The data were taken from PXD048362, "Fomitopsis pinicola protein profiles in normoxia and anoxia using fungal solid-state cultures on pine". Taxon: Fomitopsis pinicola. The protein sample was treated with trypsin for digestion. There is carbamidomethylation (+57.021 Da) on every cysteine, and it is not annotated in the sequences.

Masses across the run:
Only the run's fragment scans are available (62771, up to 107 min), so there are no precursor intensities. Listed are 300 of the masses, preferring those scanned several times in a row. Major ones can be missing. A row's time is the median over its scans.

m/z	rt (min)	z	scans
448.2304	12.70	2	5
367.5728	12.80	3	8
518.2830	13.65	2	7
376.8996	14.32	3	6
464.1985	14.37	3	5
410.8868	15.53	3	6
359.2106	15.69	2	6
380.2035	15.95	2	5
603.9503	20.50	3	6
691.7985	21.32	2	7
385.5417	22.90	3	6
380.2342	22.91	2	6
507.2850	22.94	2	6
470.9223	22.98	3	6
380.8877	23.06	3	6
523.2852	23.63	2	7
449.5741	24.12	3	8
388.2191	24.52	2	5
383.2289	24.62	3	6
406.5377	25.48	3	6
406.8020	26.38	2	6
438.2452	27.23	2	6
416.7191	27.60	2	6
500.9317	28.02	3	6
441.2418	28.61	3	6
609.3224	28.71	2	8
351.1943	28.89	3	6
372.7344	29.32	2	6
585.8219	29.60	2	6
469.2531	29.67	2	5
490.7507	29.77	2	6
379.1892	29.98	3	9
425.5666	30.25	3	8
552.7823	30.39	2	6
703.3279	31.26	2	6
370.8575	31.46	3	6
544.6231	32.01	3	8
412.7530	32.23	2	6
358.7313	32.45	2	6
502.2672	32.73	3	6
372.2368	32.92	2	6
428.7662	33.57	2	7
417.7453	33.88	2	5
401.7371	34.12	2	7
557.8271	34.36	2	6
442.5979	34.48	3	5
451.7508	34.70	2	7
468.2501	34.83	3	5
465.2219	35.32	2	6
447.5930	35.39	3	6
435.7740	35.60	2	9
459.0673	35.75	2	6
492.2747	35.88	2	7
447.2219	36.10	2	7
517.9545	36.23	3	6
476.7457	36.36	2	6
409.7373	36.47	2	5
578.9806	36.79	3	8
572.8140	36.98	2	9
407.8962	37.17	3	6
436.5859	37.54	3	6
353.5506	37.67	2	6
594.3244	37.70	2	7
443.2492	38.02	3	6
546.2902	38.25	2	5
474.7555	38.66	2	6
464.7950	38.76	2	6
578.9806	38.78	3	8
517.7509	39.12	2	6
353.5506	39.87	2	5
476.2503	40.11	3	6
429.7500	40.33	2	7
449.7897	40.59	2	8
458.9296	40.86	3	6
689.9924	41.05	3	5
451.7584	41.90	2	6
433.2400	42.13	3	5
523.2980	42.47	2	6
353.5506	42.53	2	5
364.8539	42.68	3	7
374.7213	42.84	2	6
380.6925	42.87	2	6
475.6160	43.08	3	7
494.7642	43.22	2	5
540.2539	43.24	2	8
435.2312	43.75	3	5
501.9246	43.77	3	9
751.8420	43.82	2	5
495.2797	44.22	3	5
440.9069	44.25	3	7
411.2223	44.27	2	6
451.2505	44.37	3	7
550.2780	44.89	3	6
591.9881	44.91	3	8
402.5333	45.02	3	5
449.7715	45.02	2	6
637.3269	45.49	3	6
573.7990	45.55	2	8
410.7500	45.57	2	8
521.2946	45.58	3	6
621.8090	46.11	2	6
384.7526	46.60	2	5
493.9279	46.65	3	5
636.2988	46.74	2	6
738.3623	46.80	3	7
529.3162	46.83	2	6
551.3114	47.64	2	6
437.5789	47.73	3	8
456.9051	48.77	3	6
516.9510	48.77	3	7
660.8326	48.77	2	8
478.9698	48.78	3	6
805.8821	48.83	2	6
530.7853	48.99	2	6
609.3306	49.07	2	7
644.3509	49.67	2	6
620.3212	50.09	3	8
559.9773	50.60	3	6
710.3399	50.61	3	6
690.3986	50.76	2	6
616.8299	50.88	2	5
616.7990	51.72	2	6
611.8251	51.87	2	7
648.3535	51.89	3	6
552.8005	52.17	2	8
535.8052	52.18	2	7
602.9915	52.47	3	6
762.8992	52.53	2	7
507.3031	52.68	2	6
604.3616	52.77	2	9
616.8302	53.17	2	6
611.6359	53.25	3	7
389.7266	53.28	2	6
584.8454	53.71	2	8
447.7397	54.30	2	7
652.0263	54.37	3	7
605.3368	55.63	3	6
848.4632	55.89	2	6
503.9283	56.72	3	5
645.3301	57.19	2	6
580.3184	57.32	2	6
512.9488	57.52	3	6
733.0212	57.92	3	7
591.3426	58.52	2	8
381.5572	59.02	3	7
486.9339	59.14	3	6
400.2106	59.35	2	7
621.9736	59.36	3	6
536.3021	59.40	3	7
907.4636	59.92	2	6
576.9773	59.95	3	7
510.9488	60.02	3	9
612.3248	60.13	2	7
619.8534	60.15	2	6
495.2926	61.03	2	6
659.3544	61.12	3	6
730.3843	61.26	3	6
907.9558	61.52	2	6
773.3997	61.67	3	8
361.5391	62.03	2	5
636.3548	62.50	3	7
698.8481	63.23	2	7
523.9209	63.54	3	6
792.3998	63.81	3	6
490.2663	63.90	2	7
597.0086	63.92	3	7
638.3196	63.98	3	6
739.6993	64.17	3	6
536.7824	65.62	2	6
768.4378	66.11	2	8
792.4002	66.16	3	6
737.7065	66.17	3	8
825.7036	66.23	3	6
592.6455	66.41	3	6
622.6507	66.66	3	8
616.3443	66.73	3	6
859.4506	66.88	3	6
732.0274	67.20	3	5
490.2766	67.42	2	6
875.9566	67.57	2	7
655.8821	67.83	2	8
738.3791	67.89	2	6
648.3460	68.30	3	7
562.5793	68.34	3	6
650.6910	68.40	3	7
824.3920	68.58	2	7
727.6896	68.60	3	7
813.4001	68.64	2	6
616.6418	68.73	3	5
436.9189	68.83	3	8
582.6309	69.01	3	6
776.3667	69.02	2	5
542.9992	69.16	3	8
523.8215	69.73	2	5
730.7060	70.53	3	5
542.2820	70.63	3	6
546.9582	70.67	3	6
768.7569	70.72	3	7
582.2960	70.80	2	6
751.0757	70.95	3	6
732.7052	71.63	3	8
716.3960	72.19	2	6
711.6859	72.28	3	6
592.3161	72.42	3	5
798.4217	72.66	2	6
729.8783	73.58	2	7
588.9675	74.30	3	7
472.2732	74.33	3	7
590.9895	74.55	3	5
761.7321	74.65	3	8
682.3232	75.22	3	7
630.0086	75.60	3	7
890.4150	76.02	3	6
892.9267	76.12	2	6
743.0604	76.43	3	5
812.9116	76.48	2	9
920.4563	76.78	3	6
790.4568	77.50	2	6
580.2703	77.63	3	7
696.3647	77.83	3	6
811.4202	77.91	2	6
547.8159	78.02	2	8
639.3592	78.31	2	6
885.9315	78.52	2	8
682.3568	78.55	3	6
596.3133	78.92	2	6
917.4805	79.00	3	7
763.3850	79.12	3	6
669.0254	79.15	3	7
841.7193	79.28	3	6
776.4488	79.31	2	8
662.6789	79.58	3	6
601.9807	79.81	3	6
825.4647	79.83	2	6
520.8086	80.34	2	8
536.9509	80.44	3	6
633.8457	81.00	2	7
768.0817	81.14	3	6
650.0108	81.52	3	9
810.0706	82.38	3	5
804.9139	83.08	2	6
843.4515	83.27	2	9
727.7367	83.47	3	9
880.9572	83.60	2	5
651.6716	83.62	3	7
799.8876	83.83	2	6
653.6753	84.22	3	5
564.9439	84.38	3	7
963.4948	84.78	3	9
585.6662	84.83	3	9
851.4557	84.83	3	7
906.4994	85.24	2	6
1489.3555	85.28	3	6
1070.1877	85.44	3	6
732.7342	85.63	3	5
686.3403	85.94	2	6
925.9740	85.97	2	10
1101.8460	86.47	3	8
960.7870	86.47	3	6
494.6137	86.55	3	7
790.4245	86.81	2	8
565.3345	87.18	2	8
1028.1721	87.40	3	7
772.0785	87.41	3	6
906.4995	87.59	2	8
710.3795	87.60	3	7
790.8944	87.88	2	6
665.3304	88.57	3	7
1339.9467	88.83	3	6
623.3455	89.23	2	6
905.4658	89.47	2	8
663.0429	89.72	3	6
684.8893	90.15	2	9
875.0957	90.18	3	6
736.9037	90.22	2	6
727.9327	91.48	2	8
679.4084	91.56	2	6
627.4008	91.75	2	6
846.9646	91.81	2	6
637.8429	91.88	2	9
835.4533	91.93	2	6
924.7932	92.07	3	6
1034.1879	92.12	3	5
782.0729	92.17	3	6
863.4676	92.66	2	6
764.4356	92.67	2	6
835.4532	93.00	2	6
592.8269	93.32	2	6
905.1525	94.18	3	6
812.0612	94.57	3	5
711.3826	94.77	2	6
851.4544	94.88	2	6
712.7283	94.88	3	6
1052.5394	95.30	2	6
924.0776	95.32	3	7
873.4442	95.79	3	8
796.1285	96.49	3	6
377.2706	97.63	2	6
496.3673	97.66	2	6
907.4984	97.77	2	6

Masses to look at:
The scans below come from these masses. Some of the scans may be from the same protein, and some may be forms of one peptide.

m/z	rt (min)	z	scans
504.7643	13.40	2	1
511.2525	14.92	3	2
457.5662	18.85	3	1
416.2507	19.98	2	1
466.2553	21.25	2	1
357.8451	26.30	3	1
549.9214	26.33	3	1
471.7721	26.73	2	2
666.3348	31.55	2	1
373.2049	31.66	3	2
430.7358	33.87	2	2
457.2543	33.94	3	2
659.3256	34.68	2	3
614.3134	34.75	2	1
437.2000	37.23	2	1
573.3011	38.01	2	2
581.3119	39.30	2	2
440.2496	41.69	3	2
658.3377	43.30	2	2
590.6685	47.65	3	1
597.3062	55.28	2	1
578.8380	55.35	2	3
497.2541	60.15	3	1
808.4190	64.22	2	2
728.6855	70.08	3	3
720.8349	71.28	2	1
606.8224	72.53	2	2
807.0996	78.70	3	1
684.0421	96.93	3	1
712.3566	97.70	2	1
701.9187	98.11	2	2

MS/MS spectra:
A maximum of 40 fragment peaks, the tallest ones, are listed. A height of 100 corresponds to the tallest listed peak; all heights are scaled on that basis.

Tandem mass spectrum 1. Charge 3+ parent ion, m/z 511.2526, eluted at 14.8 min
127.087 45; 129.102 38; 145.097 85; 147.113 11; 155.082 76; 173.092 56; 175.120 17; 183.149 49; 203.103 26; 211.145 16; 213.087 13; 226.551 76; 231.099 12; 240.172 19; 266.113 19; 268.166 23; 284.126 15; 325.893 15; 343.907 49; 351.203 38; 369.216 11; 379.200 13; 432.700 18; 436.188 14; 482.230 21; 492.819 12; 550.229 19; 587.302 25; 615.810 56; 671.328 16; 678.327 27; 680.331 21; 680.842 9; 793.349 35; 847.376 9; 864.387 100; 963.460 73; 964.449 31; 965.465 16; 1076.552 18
Ions assigned: y1-H2O 129.102; a2 145.097; y1 147.113; b2-H2O 155.082; b2 173.092; int(PI-CO) 183.149; int(TE-CO) 203.103; int(PI) 211.145; int(TE-H2O) 213.087; int(TE) 231.099; int(GPI) 268.166; b3-H2O 284.126; y7²⁺ 432.700; y3 436.188; y8²⁺ 482.230; y4 550.229; y10²⁺ 587.302; y11²⁺ 615.810; y12-H2O²⁺ 671.328; y5 678.327; y12²⁺ 680.331; y6 793.349; y7-NH3 847.376; y7 864.387; y8 963.460; y9 1076.552
Rank 1: ATEGPIVADKNCEK [secure]
Source protein: proteasome endopeptidase complex (DAEQUDRAFT_673066, A0A165NYU1, Daedalea quercina)

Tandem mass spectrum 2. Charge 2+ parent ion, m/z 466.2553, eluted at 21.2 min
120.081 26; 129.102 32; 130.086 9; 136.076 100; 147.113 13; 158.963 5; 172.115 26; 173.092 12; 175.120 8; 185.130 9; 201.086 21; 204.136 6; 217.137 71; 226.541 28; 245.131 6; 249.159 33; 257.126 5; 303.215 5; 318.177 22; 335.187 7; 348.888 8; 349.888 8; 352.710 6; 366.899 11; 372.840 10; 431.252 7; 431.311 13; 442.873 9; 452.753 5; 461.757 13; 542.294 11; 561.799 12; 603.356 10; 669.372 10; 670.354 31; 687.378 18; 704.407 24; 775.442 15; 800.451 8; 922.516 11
Ions assigned: y1-H2O 129.102; y1-NH3 130.086; y1 147.113; y2 204.136; a2 217.137; b2 245.131; y4 318.177; y6-NH3 542.294; y7-NH3 670.354; y7 687.378
Rank 1: MIQQLGGGK [secure]
Source protein: Coatomer subunit gamma (FOMPIDRAFT_1115899, S8EGN7, Fomitopsis schrenkii)
Looks chimeric with: YLAEFATGDKRK (3+), giving y2 303.215; y3 431.311; y5 603.356; y6 704.407; y7 775.442; y8 922.516

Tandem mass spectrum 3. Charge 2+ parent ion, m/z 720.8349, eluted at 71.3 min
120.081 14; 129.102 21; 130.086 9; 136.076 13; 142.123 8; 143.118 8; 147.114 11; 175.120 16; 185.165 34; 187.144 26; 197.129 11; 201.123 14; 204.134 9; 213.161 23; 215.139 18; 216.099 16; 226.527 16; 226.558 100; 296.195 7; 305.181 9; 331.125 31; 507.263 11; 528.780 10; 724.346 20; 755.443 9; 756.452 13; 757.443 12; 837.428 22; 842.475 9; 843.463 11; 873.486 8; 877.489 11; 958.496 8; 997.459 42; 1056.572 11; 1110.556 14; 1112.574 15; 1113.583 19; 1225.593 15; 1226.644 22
Ions assigned: immonium F 120.081; y1 175.120; b2 216.099; b3 331.125; y5 724.346; y6 837.428; y7 997.459; y8 1110.556; y9 1225.593
Rank 1: TNDLCLCFIER [secure]
Source protein: Nucleoporin Nup186/Nup192/Nup205 (FOMPIDRAFT_1019944, S8EYE5, Fomitopsis schrenkii)

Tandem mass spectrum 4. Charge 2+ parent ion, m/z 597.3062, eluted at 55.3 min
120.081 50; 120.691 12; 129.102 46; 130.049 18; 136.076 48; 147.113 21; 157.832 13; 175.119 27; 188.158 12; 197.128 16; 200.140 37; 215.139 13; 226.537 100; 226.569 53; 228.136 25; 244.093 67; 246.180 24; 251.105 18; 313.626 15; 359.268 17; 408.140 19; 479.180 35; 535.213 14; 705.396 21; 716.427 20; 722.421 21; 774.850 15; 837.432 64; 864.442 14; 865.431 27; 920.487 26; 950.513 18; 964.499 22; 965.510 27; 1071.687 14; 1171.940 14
Ions assigned: y1-H2O 129.102; immonium Y 136.076; y1 147.113; b3 244.093; y2 246.180; y3 359.268; int(DYE) 408.140; int(DYEA) 479.180; y6 722.421; y7 837.432; y8 950.513
Rank 1: GGEIDYEAIVK [secure]
Source protein: 26S proteasome subunit P45 (DAEQUDRAFT_397278, A0A165NTC5, Daedalea quercina)

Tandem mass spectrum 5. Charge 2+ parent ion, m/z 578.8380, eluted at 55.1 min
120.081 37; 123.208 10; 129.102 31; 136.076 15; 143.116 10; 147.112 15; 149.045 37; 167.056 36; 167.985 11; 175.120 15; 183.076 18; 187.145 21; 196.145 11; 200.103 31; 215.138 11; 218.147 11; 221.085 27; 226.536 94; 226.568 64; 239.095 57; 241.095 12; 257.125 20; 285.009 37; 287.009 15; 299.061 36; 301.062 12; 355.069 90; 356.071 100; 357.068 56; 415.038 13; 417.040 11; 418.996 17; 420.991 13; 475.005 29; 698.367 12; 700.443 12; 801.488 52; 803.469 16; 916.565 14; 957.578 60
Ions assigned: y1 175.120; b2-NH3 183.076; b2 200.103; b3 257.125; y6 700.443; y7 801.488; y9 957.578
Rank 1: AQGVTLELAVR [secure]
Source protein: Coatomer subunit gamma (FOMPIDRAFT_1115899, S8EGN7, Fomitopsis schrenkii)

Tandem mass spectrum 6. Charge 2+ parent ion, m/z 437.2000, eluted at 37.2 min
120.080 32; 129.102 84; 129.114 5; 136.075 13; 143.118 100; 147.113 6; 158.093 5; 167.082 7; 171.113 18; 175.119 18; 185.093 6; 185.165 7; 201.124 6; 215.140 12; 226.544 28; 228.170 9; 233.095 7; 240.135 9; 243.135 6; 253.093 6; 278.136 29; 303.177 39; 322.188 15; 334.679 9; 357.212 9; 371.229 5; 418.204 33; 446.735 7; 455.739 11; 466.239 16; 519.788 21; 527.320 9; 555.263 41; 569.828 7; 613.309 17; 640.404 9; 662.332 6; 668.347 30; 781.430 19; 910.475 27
Ions assigned: immonium F 120.080; immonium R 129.114; immonium Y 136.075; y1-NH3 158.093; y1 175.119; a2 233.095; y4 466.239; y5 613.309
Rank 1: EMFGYAR [favoured]
Source protein: 26S proteasome subunit P45 (DAEQUDRAFT_397278, A0A165NTC5, Daedalea quercina), if the peptide is right
Looks chimeric with: GIVKEIIHDAGR (3+), giving b2 171.113; y3 303.177; y4 418.204; b5 527.320; y5 555.263; b6 640.404; y6 668.347; y7 781.430; y8 910.475

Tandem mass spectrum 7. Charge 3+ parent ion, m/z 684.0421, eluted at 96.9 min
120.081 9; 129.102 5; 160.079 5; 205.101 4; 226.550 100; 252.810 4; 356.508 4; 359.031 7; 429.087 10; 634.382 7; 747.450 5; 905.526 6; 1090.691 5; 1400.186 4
Ions assigned: y1-H2O 129.102; a2 205.101; y6 634.382; y7 747.450; y9 905.526
Rank 1: MTTEQLKELASALSILSSK [uncertain]
Source protein: Mitochondrial proton/calcium exchanger protein (FOMPIDRAFT_1110190, S8FYU8, Fomitopsis schrenkii), if the peptide is right

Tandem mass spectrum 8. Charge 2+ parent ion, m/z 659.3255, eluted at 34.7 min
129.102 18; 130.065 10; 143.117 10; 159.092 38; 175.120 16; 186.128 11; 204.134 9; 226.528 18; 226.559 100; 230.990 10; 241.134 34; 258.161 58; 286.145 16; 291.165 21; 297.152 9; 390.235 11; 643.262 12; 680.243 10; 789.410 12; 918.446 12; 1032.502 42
Ions assigned: y1-H2O 129.102; immonium W 159.092; y2 204.134; a2 258.161; y3 291.165; y4 390.235; y8 789.410; y9 918.446; y10 1032.502
Rank 1: WVNEAQEAVSGK [secure]
Source protein: Coatomer subunit gamma (FOMPIDRAFT_1115899, S8EGN7, Fomitopsis schrenkii)

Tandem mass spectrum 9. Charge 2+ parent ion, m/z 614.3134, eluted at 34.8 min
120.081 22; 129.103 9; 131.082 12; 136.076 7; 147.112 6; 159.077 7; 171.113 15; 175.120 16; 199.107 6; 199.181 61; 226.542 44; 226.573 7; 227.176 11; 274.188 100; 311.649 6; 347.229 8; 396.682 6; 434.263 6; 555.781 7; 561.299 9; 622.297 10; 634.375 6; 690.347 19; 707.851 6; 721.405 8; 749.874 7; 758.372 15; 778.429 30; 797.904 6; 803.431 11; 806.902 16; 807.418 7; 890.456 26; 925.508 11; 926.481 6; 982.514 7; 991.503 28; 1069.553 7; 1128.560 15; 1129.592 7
Ions assigned: immonium F 120.081; y1-H2O 129.103; a2 131.082; y1 147.112; b2 159.077; y3 347.229; y4 434.263; y6 634.375; y7 721.405; y8 778.429; y9 925.508; y10 982.514; y11 1069.553
Rank 1: ASSGFGSSLSTVK [secure]
Source protein: Nucleoporin Nup186/Nup192/Nup205 (FOMPIDRAFT_1019944, S8EYE5, Fomitopsis schrenkii)
Looks chimeric with: LIPTGTQHTSIETADVR (3+), giving y1 175.120; b2 227.176; y2 274.188; y5 561.299; y8 890.456; y9 991.503; y10 1128.560

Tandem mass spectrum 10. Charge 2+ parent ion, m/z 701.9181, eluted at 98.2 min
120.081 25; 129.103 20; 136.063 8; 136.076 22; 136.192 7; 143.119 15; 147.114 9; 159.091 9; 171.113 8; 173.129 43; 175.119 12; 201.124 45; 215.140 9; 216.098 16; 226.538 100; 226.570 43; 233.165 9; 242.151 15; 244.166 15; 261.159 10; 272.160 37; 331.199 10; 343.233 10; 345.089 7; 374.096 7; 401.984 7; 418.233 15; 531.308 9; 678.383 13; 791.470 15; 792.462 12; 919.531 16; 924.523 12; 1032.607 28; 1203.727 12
Ions assigned: immonium F 120.081; y1-H2O 129.103; int(AV-CO) 143.119; y1 147.114; int(AV) 171.113; a2 173.129; b2 201.124; int(LF-CO) 233.165; int(LQ) 242.151; y2 244.166; int(LF) 261.159; b3 272.160; y3 331.199; y4 418.233; y5 531.308; y6 678.383; y7 791.470; y8 919.531; y9 1032.607
Rank 1: SIAVLQLFLSSPK [secure]
Source protein: Coatomer subunit gamma (FOMPIDRAFT_1115899, S8EGN7, Fomitopsis schrenkii)

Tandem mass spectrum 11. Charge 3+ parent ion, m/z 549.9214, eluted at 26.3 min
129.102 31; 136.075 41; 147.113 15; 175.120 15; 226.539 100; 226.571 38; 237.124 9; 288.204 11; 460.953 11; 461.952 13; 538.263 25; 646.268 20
Ions assigned: y1-H2O 129.102; immonium Y 136.075; y1 147.113; y4 538.263; b6 646.268
Rank 1: KDEESGLSTYYNNK [uncertain]
Source protein: Coatomer subunit gamma (FOMPIDRAFT_1115899, S8EGN7, Fomitopsis schrenkii), if the peptide is right

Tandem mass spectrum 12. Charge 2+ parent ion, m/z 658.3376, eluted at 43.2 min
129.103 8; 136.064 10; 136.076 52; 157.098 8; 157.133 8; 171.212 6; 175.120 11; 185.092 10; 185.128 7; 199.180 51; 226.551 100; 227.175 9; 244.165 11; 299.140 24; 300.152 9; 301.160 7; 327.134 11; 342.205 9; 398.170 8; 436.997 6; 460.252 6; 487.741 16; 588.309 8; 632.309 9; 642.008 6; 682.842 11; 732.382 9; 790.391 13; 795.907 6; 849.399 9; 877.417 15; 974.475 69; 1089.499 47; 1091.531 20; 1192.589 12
Ions assigned: int(GV-CO) 129.103; int(GV) 157.098; y1 175.120; int(PS) 185.092; a2 199.180; b2 227.175; b3 342.205; y4 460.252; y9²⁺ 487.741; y5 588.309; y7 790.391; y8 877.417; y9 974.475; y10 1089.499
Rank 1: IIDPSMAQGVER [secure]
Source protein: Coatomer subunit gamma (FOMPIDRAFT_1115899, S8EGN7, Fomitopsis schrenkii)
Looks chimeric with: YYAIVTATGGKSEEELSR (3+), giving b2 327.134; b3 398.170; y7 849.399; y10 1091.531; y11 1192.589

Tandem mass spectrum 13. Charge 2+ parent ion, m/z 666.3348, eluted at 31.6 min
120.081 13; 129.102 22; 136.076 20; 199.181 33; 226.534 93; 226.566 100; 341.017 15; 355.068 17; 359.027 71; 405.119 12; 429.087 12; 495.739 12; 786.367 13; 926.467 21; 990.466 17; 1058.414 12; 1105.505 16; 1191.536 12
Relative to scan 12, the neutral mass is about 15.99 Da heavier. Shifted by that mass, divided by the ion's charge: that scan's y9 to 990.466, y9²⁺ to 495.739, y10 to 1105.505.
Ions assigned: a2 199.181; y9²⁺ 495.739; y9-CH4SO 926.467; y9 990.466; y10 1105.505
Rank 1: IIDPSM(+15.99)AQGVER [uncertain]
Source protein: Coatomer subunit gamma (FOMPIDRAFT_1115899, S8EGN7, Fomitopsis schrenkii), if the peptide is right

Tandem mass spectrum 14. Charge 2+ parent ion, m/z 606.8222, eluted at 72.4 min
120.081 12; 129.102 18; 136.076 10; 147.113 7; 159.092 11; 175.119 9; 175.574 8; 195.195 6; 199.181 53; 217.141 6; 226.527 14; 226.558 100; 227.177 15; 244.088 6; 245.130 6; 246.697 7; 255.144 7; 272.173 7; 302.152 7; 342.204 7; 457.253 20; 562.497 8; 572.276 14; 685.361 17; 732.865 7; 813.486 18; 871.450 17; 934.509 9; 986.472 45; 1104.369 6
Ions assigned: immonium W 159.092; y1 175.119; a2 199.181; b2 227.177; y2-NH3 255.144; y2 272.173; b3 342.204; y4 457.253; y5 572.276; y6 685.361; y7 871.450; y8 986.472
Rank 1: LIDWLDANPR [secure]
Source protein: Nucleoporin Nup186/Nup192/Nup205 (FOMPIDRAFT_1019944, S8EYE5, Fomitopsis schrenkii)

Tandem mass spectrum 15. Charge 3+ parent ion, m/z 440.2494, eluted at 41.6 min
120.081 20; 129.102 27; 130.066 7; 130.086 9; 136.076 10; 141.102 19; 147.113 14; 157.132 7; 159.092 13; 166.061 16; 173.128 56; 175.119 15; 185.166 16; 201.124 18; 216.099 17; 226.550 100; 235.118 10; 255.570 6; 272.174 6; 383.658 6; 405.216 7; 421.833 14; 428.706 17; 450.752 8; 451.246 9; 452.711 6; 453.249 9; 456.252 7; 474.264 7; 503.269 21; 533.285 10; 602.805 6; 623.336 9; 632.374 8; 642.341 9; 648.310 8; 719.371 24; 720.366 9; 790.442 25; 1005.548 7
Ions assigned: y1-H2O 129.102; y1-NH3 130.086; y1 147.113; a2 173.128; b2 201.124; y8-H2O²⁺ 450.752; y8-NH3²⁺ 451.246; y9²⁺ 503.269; y5 632.374; y7 790.442; y9 1005.548
Rank 1: SLISQASSELRK [probable]
Source protein: Nucleoporin Nup186/Nup192/Nup205 (FOMPIDRAFT_1019944, S8EYE5, Fomitopsis schrenkii)

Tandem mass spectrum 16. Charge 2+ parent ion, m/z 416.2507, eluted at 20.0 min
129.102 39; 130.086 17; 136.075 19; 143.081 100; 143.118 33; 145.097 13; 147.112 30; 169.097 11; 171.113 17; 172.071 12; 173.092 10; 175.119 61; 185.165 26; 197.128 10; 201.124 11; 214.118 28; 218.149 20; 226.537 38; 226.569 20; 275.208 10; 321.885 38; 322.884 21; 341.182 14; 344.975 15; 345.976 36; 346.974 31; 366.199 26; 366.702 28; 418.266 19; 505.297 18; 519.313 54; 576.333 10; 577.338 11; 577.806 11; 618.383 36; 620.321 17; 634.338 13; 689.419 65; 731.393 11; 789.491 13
Ions assigned: y1-H2O 129.102; y1-NH3 130.086; b2 143.081; y1 147.112; y2-NH3 201.124; b3 214.118; y2 218.149; y4 418.266; y5 519.313; y6 618.383; y7 689.419
Rank 1: AAAVTSLAK [secure]
Source protein: Coatomer subunit gamma (FOMPIDRAFT_1115899, S8EGN7, Fomitopsis schrenkii)

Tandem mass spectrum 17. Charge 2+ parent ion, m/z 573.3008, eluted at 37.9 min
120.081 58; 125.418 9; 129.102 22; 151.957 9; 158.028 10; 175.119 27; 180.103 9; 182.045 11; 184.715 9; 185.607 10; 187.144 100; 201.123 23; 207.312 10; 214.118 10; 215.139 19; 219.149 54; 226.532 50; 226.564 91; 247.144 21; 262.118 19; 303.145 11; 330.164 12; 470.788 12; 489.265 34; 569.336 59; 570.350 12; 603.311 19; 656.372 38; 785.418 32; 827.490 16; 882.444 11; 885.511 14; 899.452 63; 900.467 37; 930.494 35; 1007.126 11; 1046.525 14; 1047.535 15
Ions assigned: immonium F 120.081; y1 175.119; a2 219.149; b2 247.144; y5 569.336; y6 656.372; y7 785.418; y8-NH3 882.444; y8 899.452; y9 1046.525; y9 13C 1047.535
Rank 1: VFNESPISPR [secure]
Source protein: Coatomer subunit gamma (FOMPIDRAFT_1115899, S8EGN7, Fomitopsis schrenkii)
Looks chimeric with: TIDVINPSTGK (2+), giving b2 215.139; b3 330.164; y5 489.265; y6 603.311; y9 930.494

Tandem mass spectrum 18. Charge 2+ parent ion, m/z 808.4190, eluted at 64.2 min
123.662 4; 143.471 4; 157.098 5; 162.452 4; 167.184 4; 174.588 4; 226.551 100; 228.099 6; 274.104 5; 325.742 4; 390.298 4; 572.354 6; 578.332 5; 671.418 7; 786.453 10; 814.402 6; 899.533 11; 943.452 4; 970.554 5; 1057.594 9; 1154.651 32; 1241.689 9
Ions assigned: no ion series assigned
Rank 1: no reliable match

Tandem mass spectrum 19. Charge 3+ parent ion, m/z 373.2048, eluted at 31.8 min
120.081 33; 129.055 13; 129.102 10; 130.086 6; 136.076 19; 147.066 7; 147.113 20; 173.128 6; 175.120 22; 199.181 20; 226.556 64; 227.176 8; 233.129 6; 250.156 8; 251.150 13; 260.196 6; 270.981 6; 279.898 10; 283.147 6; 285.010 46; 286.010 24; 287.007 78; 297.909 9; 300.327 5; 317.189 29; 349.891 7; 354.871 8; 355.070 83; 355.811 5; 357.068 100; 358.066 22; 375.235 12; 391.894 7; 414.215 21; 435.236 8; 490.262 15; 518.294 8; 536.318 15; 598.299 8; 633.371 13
Ions assigned: immonium Y 136.076; y1 175.120; b2 251.150; y3 375.235; b3 414.215; y4 490.262
Rank 1: IHYITDSIR [probable]
Source protein: proteasome endopeptidase complex (DAEQUDRAFT_673066, A0A165NYU1, Daedalea quercina)

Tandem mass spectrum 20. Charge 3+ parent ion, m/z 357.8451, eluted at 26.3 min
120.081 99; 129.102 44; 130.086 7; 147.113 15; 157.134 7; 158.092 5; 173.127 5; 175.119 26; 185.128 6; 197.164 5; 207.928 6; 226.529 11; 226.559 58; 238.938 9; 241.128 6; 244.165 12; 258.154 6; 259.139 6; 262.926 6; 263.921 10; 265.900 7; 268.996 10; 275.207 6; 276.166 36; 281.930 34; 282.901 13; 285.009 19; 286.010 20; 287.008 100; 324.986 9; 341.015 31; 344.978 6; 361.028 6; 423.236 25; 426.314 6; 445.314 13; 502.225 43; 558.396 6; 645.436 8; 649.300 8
Ions assigned: immonium F 120.081; y1-NH3 158.092; y1 175.119; b2-NH3 241.128; b2 258.154; y2-NH3 259.139; y2 276.166; y3 423.236; b4 502.225; b5 649.300
Rank 1: TREDFFTR [secure]
Source protein: Nucleoporin Nup186/Nup192/Nup205 (FOMPIDRAFT_1019944, S8EYE5, Fomitopsis schrenkii)

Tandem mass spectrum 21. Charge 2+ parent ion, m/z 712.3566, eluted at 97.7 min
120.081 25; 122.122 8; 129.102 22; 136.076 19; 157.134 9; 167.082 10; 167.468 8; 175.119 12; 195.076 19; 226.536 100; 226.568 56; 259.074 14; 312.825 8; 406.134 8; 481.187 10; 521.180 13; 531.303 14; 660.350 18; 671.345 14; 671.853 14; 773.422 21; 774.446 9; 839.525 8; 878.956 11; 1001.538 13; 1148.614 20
Ions assigned: immonium F 120.081; y1 175.119; b2-NH3 259.074; b4-NH3 521.180; y4 531.303; y5 660.350; y6 773.422; y8 1001.538; y9 1148.614
Rank 1: QM(+15.99)FDLLEGWLR [secure]
Source protein: Coatomer subunit gamma (FOMPIDRAFT_1115899, S8EGN7, Fomitopsis schrenkii)

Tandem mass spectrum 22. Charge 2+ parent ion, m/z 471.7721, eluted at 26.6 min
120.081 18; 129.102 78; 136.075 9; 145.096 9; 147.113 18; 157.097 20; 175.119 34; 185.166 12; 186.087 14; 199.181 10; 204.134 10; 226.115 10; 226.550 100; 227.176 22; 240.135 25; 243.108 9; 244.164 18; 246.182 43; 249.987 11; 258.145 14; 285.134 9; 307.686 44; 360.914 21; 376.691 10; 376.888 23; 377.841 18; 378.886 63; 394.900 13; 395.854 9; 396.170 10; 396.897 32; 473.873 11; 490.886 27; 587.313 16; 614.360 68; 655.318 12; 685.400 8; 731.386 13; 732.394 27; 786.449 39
Ions assigned: a2 129.102; b2 157.097; y1 175.119; b3-H2O 240.135; b3 258.145; y5²⁺ 307.686; y5 614.360; y6 685.400; y7 786.449
Rank 1: GVTAPQLTR [secure]
Source protein: Coatomer subunit gamma (FOMPIDRAFT_1115899, S8EGN7, Fomitopsis schrenkii)

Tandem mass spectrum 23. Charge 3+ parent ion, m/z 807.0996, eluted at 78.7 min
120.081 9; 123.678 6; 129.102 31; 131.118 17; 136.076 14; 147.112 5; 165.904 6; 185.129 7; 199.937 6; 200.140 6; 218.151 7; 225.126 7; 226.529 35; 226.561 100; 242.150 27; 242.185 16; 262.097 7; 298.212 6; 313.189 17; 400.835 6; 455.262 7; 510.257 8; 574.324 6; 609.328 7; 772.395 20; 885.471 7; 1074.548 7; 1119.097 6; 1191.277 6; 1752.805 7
Ions assigned: y1-H2O 129.102; immonium Y 136.076; y1 147.112; y2-H2O 200.140; y2 218.151; b2-NH3 225.126; b2 242.150; int(AIL) 298.212; b3 313.189; y4 510.257; y5 609.328; y6 772.395; y7 885.471
Rank 1: LQAILKPDPDDLNTLYVYEAK [probable]
Source protein: Nucleoporin Nup186/Nup192/Nup205 (FOMPIDRAFT_1019944, S8EYE5, Fomitopsis schrenkii)

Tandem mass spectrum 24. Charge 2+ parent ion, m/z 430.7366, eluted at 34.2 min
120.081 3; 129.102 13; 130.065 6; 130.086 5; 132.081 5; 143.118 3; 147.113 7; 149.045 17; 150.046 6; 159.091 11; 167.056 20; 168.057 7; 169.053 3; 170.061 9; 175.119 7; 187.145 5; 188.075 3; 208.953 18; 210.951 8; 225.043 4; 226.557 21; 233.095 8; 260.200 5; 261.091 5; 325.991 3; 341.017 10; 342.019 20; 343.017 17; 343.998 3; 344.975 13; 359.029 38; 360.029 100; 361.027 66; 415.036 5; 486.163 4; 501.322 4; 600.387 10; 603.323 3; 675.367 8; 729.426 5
Ions assigned: y1 175.119; a2 233.095; b2 261.091; y4 501.322; y5 600.387; y6 729.426
Rank 1: MEVINVR [probable]
Source protein: Nucleoporin Nup186/Nup192/Nup205 (FOMPIDRAFT_1019944, S8EYE5, Fomitopsis schrenkii)

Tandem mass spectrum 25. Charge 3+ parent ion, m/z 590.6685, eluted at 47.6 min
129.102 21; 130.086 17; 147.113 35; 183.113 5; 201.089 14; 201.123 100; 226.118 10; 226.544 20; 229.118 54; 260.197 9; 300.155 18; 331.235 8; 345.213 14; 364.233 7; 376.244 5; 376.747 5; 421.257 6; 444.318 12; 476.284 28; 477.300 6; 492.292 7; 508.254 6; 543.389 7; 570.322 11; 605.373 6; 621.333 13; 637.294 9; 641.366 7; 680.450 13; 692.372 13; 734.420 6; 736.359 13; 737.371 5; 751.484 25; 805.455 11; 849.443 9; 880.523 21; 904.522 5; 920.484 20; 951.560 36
Ions assigned: y1-H2O 129.102; y1-NH3 130.086; y1 147.113; y3 345.213; b3 364.233; y5 570.322; y6 641.366; y8-NH3 849.443; b9 904.522
Rank 1: ILHLLGAEGPQAPQPTK [probable]
Source protein: Coatomer subunit gamma (FOMPIDRAFT_1115899, S8EGN7, Fomitopsis schrenkii)
Looks chimeric with: DLAEAHVLAIK (2+), giving b2 229.118; y2 260.197; b3 300.155; y3 331.235; y4 444.318; y5 543.389; b6 637.294; b7 736.359; y7 751.484; y8 880.523; b9 920.484; y9 951.560

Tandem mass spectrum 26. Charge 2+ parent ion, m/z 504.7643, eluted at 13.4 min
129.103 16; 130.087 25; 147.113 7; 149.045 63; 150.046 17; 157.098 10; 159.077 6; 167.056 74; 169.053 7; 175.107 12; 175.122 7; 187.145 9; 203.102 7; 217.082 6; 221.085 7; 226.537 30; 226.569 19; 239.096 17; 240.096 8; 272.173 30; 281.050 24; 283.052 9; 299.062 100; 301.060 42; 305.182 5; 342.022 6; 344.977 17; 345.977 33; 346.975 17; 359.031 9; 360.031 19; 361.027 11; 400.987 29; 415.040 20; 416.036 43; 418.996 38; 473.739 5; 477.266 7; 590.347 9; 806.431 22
Ions assigned: y1-H2O 129.103; y1-NH3 130.087; y1 147.113; a2 175.107; b2 203.102; y3 305.182; y5 477.266; y6 590.347; y8 806.431
Rank 1: TTSEITASAK [probable]
Source protein: Sacsin/Nov domain-containing protein (FOMPIDRAFT_1154498, S8ELB9, Fomitopsis schrenkii)

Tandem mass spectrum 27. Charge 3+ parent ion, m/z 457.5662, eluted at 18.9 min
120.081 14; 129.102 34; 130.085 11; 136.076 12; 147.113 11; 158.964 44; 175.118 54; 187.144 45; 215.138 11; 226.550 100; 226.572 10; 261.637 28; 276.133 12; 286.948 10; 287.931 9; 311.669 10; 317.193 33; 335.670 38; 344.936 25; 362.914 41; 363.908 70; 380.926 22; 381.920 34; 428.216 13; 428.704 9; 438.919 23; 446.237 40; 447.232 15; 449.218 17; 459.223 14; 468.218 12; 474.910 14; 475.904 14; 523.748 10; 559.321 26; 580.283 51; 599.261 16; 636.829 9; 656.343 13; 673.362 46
Ions assigned: y1 175.118; y3 317.193; int(NLEA) 428.216; y4 446.237; b4 468.218; y5 559.321; b5 599.261; y6-NH3 656.343; y6 673.362
Rank 1: HKSDMVNLEAAR [secure]
Source protein: Coatomer subunit gamma (FOMPIDRAFT_1115899, S8EGN7, Fomitopsis schrenkii)

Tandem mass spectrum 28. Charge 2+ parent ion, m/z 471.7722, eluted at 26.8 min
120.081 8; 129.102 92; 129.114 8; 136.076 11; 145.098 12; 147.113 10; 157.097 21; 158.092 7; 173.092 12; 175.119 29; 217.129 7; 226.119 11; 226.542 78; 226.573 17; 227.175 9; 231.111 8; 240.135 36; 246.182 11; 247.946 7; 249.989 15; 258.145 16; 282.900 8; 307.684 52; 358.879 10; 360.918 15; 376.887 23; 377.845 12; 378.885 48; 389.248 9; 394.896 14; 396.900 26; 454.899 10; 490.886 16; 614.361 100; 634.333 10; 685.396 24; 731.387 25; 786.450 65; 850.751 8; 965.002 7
The same precursor as scan 22 and at about the same time. Recurring here: that scan's b2, b3, y1, y5, y5²⁺, y6 and y7.
Ions assigned: a2 129.102; immonium R 129.114; int(TA-CO) 145.098; b2 157.097; y1-NH3 158.092; int(TA) 173.092; y1 175.119; int(PQ) 226.119; b3-H2O 240.135; b3 258.145; y5²⁺ 307.684; y3 389.248; y5 614.361; y6 685.396; y7 786.450
Rank 1: GVTAPQLTR [secure]
Source protein: Coatomer subunit gamma (FOMPIDRAFT_1115899, S8EGN7, Fomitopsis schrenkii)

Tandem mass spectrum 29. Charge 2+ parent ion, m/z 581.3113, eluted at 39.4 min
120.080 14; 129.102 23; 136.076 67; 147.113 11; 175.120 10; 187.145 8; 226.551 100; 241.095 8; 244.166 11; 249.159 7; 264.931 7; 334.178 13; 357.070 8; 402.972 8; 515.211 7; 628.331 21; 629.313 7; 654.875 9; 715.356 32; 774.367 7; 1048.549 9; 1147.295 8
Ions assigned: y1-H2O 129.102; immonium Y 136.076; y1 147.113; y2 244.166; b3 334.178; y6 628.331; y7 715.356
Rank 1: LGYLSPSEAPK [secure]
Source protein: Nucleoporin Nup186/Nup192/Nup205 (FOMPIDRAFT_1019944, S8EYE5, Fomitopsis schrenkii)

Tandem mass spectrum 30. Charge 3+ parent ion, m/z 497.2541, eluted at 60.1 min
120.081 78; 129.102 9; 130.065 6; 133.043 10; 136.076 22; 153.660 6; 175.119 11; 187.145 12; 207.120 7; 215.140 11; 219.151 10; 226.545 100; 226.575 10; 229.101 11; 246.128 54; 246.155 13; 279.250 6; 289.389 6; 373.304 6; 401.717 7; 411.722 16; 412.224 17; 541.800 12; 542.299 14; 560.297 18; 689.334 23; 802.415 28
Ions assigned: immonium F 120.081; a1 133.043; y1 175.119; int(TI-CO) 187.145; y3²⁺ 207.120; int(TI) 215.140; a2 246.128; y6²⁺ 401.717; y4 560.297; y5 689.334; y6 802.415
Rank 1: CIEATILEFHTR [probable]
Source protein: Nucleoporin Nup186/Nup192/Nup205 (FOMPIDRAFT_1019944, S8EYE5, Fomitopsis schrenkii)

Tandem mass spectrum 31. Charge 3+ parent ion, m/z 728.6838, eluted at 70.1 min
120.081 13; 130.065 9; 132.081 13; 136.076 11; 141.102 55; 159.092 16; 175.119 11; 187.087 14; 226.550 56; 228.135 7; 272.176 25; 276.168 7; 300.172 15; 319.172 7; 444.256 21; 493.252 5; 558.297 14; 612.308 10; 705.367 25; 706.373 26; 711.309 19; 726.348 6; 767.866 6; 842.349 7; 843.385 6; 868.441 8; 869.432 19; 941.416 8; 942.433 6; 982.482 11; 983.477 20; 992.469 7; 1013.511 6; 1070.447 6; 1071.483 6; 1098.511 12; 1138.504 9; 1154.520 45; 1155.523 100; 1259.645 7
Ions assigned: immonium F 120.081; immonium Y 136.076; y1 175.119; y3 319.172; b11-H2O²⁺ 612.308; y6 711.309; y7 842.349; y8 941.416; y17²⁺ 992.469; b9 1013.511; y9 1070.447
Rank 1: TPAIDRDPFVEVMYNDGSR at M+2 [probable]
Source protein: Nucleoporin Nup186/Nup192/Nup205 (FOMPIDRAFT_1019944, S8EYE5, Fomitopsis schrenkii)

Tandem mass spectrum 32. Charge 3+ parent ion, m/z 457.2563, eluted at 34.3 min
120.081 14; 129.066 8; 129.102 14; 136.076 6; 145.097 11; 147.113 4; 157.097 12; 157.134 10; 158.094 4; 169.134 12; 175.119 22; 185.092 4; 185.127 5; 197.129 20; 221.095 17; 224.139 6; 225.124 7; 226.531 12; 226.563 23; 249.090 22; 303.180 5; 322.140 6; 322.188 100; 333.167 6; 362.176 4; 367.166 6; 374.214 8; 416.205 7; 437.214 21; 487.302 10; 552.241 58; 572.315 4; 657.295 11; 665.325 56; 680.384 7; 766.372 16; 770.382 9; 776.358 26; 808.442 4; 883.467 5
Ions assigned: y1-NH3 158.094; y1 175.119; y3 303.180; y4 374.214; y5 487.302; b5 657.295; b6 770.382; b7 883.467
Rank 1: QRQEDLLLAGAR [probable]
Source protein: Nucleoporin Nup186/Nup192/Nup205 (FOMPIDRAFT_1019944, S8EYE5, Fomitopsis schrenkii)

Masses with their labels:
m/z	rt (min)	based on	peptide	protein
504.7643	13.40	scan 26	TTSEITASAK	Sacsin/Nov domain-containing protein (S8ELB9)
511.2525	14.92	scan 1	ATEGPIVADKNCEK	proteasome endopeptidase complex (A0A165NYU1)
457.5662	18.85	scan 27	HKSDMVNLEAAR	Coatomer subunit gamma (S8EGN7)
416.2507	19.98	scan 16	AAAVTSLAK	Coatomer subunit gamma (S8EGN7)
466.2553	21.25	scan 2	MIQQLGGGK	Coatomer subunit gamma (S8EGN7)
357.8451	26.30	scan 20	TREDFFTR	Nucleoporin Nup186/Nup192/Nup205 (S8EYE5)
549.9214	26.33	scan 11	KDEESGLSTYYNNK (uncertain)	Coatomer subunit gamma (S8EGN7), if the peptide is right
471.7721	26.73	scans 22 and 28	GVTAPQLTR	Coatomer subunit gamma (S8EGN7)
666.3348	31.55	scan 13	IIDPSM(+15.99)AQGVER (uncertain)	Coatomer subunit gamma (S8EGN7), if the peptide is right
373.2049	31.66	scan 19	IHYITDSIR	proteasome endopeptidase complex (A0A165NYU1)
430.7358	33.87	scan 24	MEVINVR	Nucleoporin Nup186/Nup192/Nup205 (S8EYE5)
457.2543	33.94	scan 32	QRQEDLLLAGAR	Nucleoporin Nup186/Nup192/Nup205 (S8EYE5)
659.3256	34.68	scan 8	WVNEAQEAVSGK	Coatomer subunit gamma (S8EGN7)
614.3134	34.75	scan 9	ASSGFGSSLSTVK	Nucleoporin Nup186/Nup192/Nup205 (S8EYE5)
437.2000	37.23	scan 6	EMFGYAR (uncertain)	26S proteasome subunit P45 (A0A165NTC5), if the peptide is right
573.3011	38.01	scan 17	VFNESPISPR	Coatomer subunit gamma (S8EGN7)
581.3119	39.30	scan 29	LGYLSPSEAPK	Nucleoporin Nup186/Nup192/Nup205 (S8EYE5)
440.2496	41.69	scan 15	SLISQASSELRK	Nucleoporin Nup186/Nup192/Nup205 (S8EYE5)
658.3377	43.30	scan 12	IIDPSMAQGVER	Coatomer subunit gamma (S8EGN7)
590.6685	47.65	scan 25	ILHLLGAEGPQAPQPTK	Coatomer subunit gamma (S8EGN7)
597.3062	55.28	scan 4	GGEIDYEAIVK	26S proteasome subunit P45 (A0A165NTC5)
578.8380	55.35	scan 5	AQGVTLELAVR	Coatomer subunit gamma (S8EGN7)
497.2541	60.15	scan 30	CIEATILEFHTR	Nucleoporin Nup186/Nup192/Nup205 (S8EYE5)
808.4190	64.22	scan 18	unlabelled	-
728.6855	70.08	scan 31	TPAIDRDPFVEVMYNDGSR at M+2	Nucleoporin Nup186/Nup192/Nup205 (S8EYE5)
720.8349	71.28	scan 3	TNDLCLCFIER	Nucleoporin Nup186/Nup192/Nup205 (S8EYE5)
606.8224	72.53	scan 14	LIDWLDANPR	Nucleoporin Nup186/Nup192/Nup205 (S8EYE5)
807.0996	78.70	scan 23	LQAILKPDPDDLNTLYVYEAK	Nucleoporin Nup186/Nup192/Nup205 (S8EYE5)
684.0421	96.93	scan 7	MTTEQLKELASALSILSSK (uncertain)	Mitochondrial proton/calcium exchanger protein (S8FYU8), if the peptide is right
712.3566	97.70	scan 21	QM(+15.99)FDLLEGWLR	Coatomer subunit gamma (S8EGN7)
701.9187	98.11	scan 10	SIAVLQLFLSSPK	Coatomer subunit gamma (S8EGN7)

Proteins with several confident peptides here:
- Scans 1 and 19: 2 peptides of proteasome endopeptidase complex (DAEQUDRAFT_673066, A0A165NYU1, Daedalea quercina). These scans cover residues 57-79 of its 278 residues.
- Scans 2, 5, 8, 10, 12, 16, 17, 21, 22, 25, 27 and 28: 11 peptides of Coatomer subunit gamma (FOMPIDRAFT_1115899, S8EGN7, Fomitopsis schrenkii). These scans cover residues 28-37, 127-138, 173-184, 244-252, 285-307, 314-335, 490-506, 524-532 and 899-909 of its 925 residues. Scans 11 and 13 may belong here too.
- Scans 3, 9, 14, 15, 20, 23, 24, 29, 30, 31 and 32: 11 peptides of Nucleoporin Nup186/Nup192/Nup205 (FOMPIDRAFT_1019944, S8EYE5, Fomitopsis schrenkii). These scans cover residues 110-121, 239-259, 418-429, 432-443, 731-750, 843-853, 1190-1197, 1206-1224 and 1651-1671 of its 2108 residues.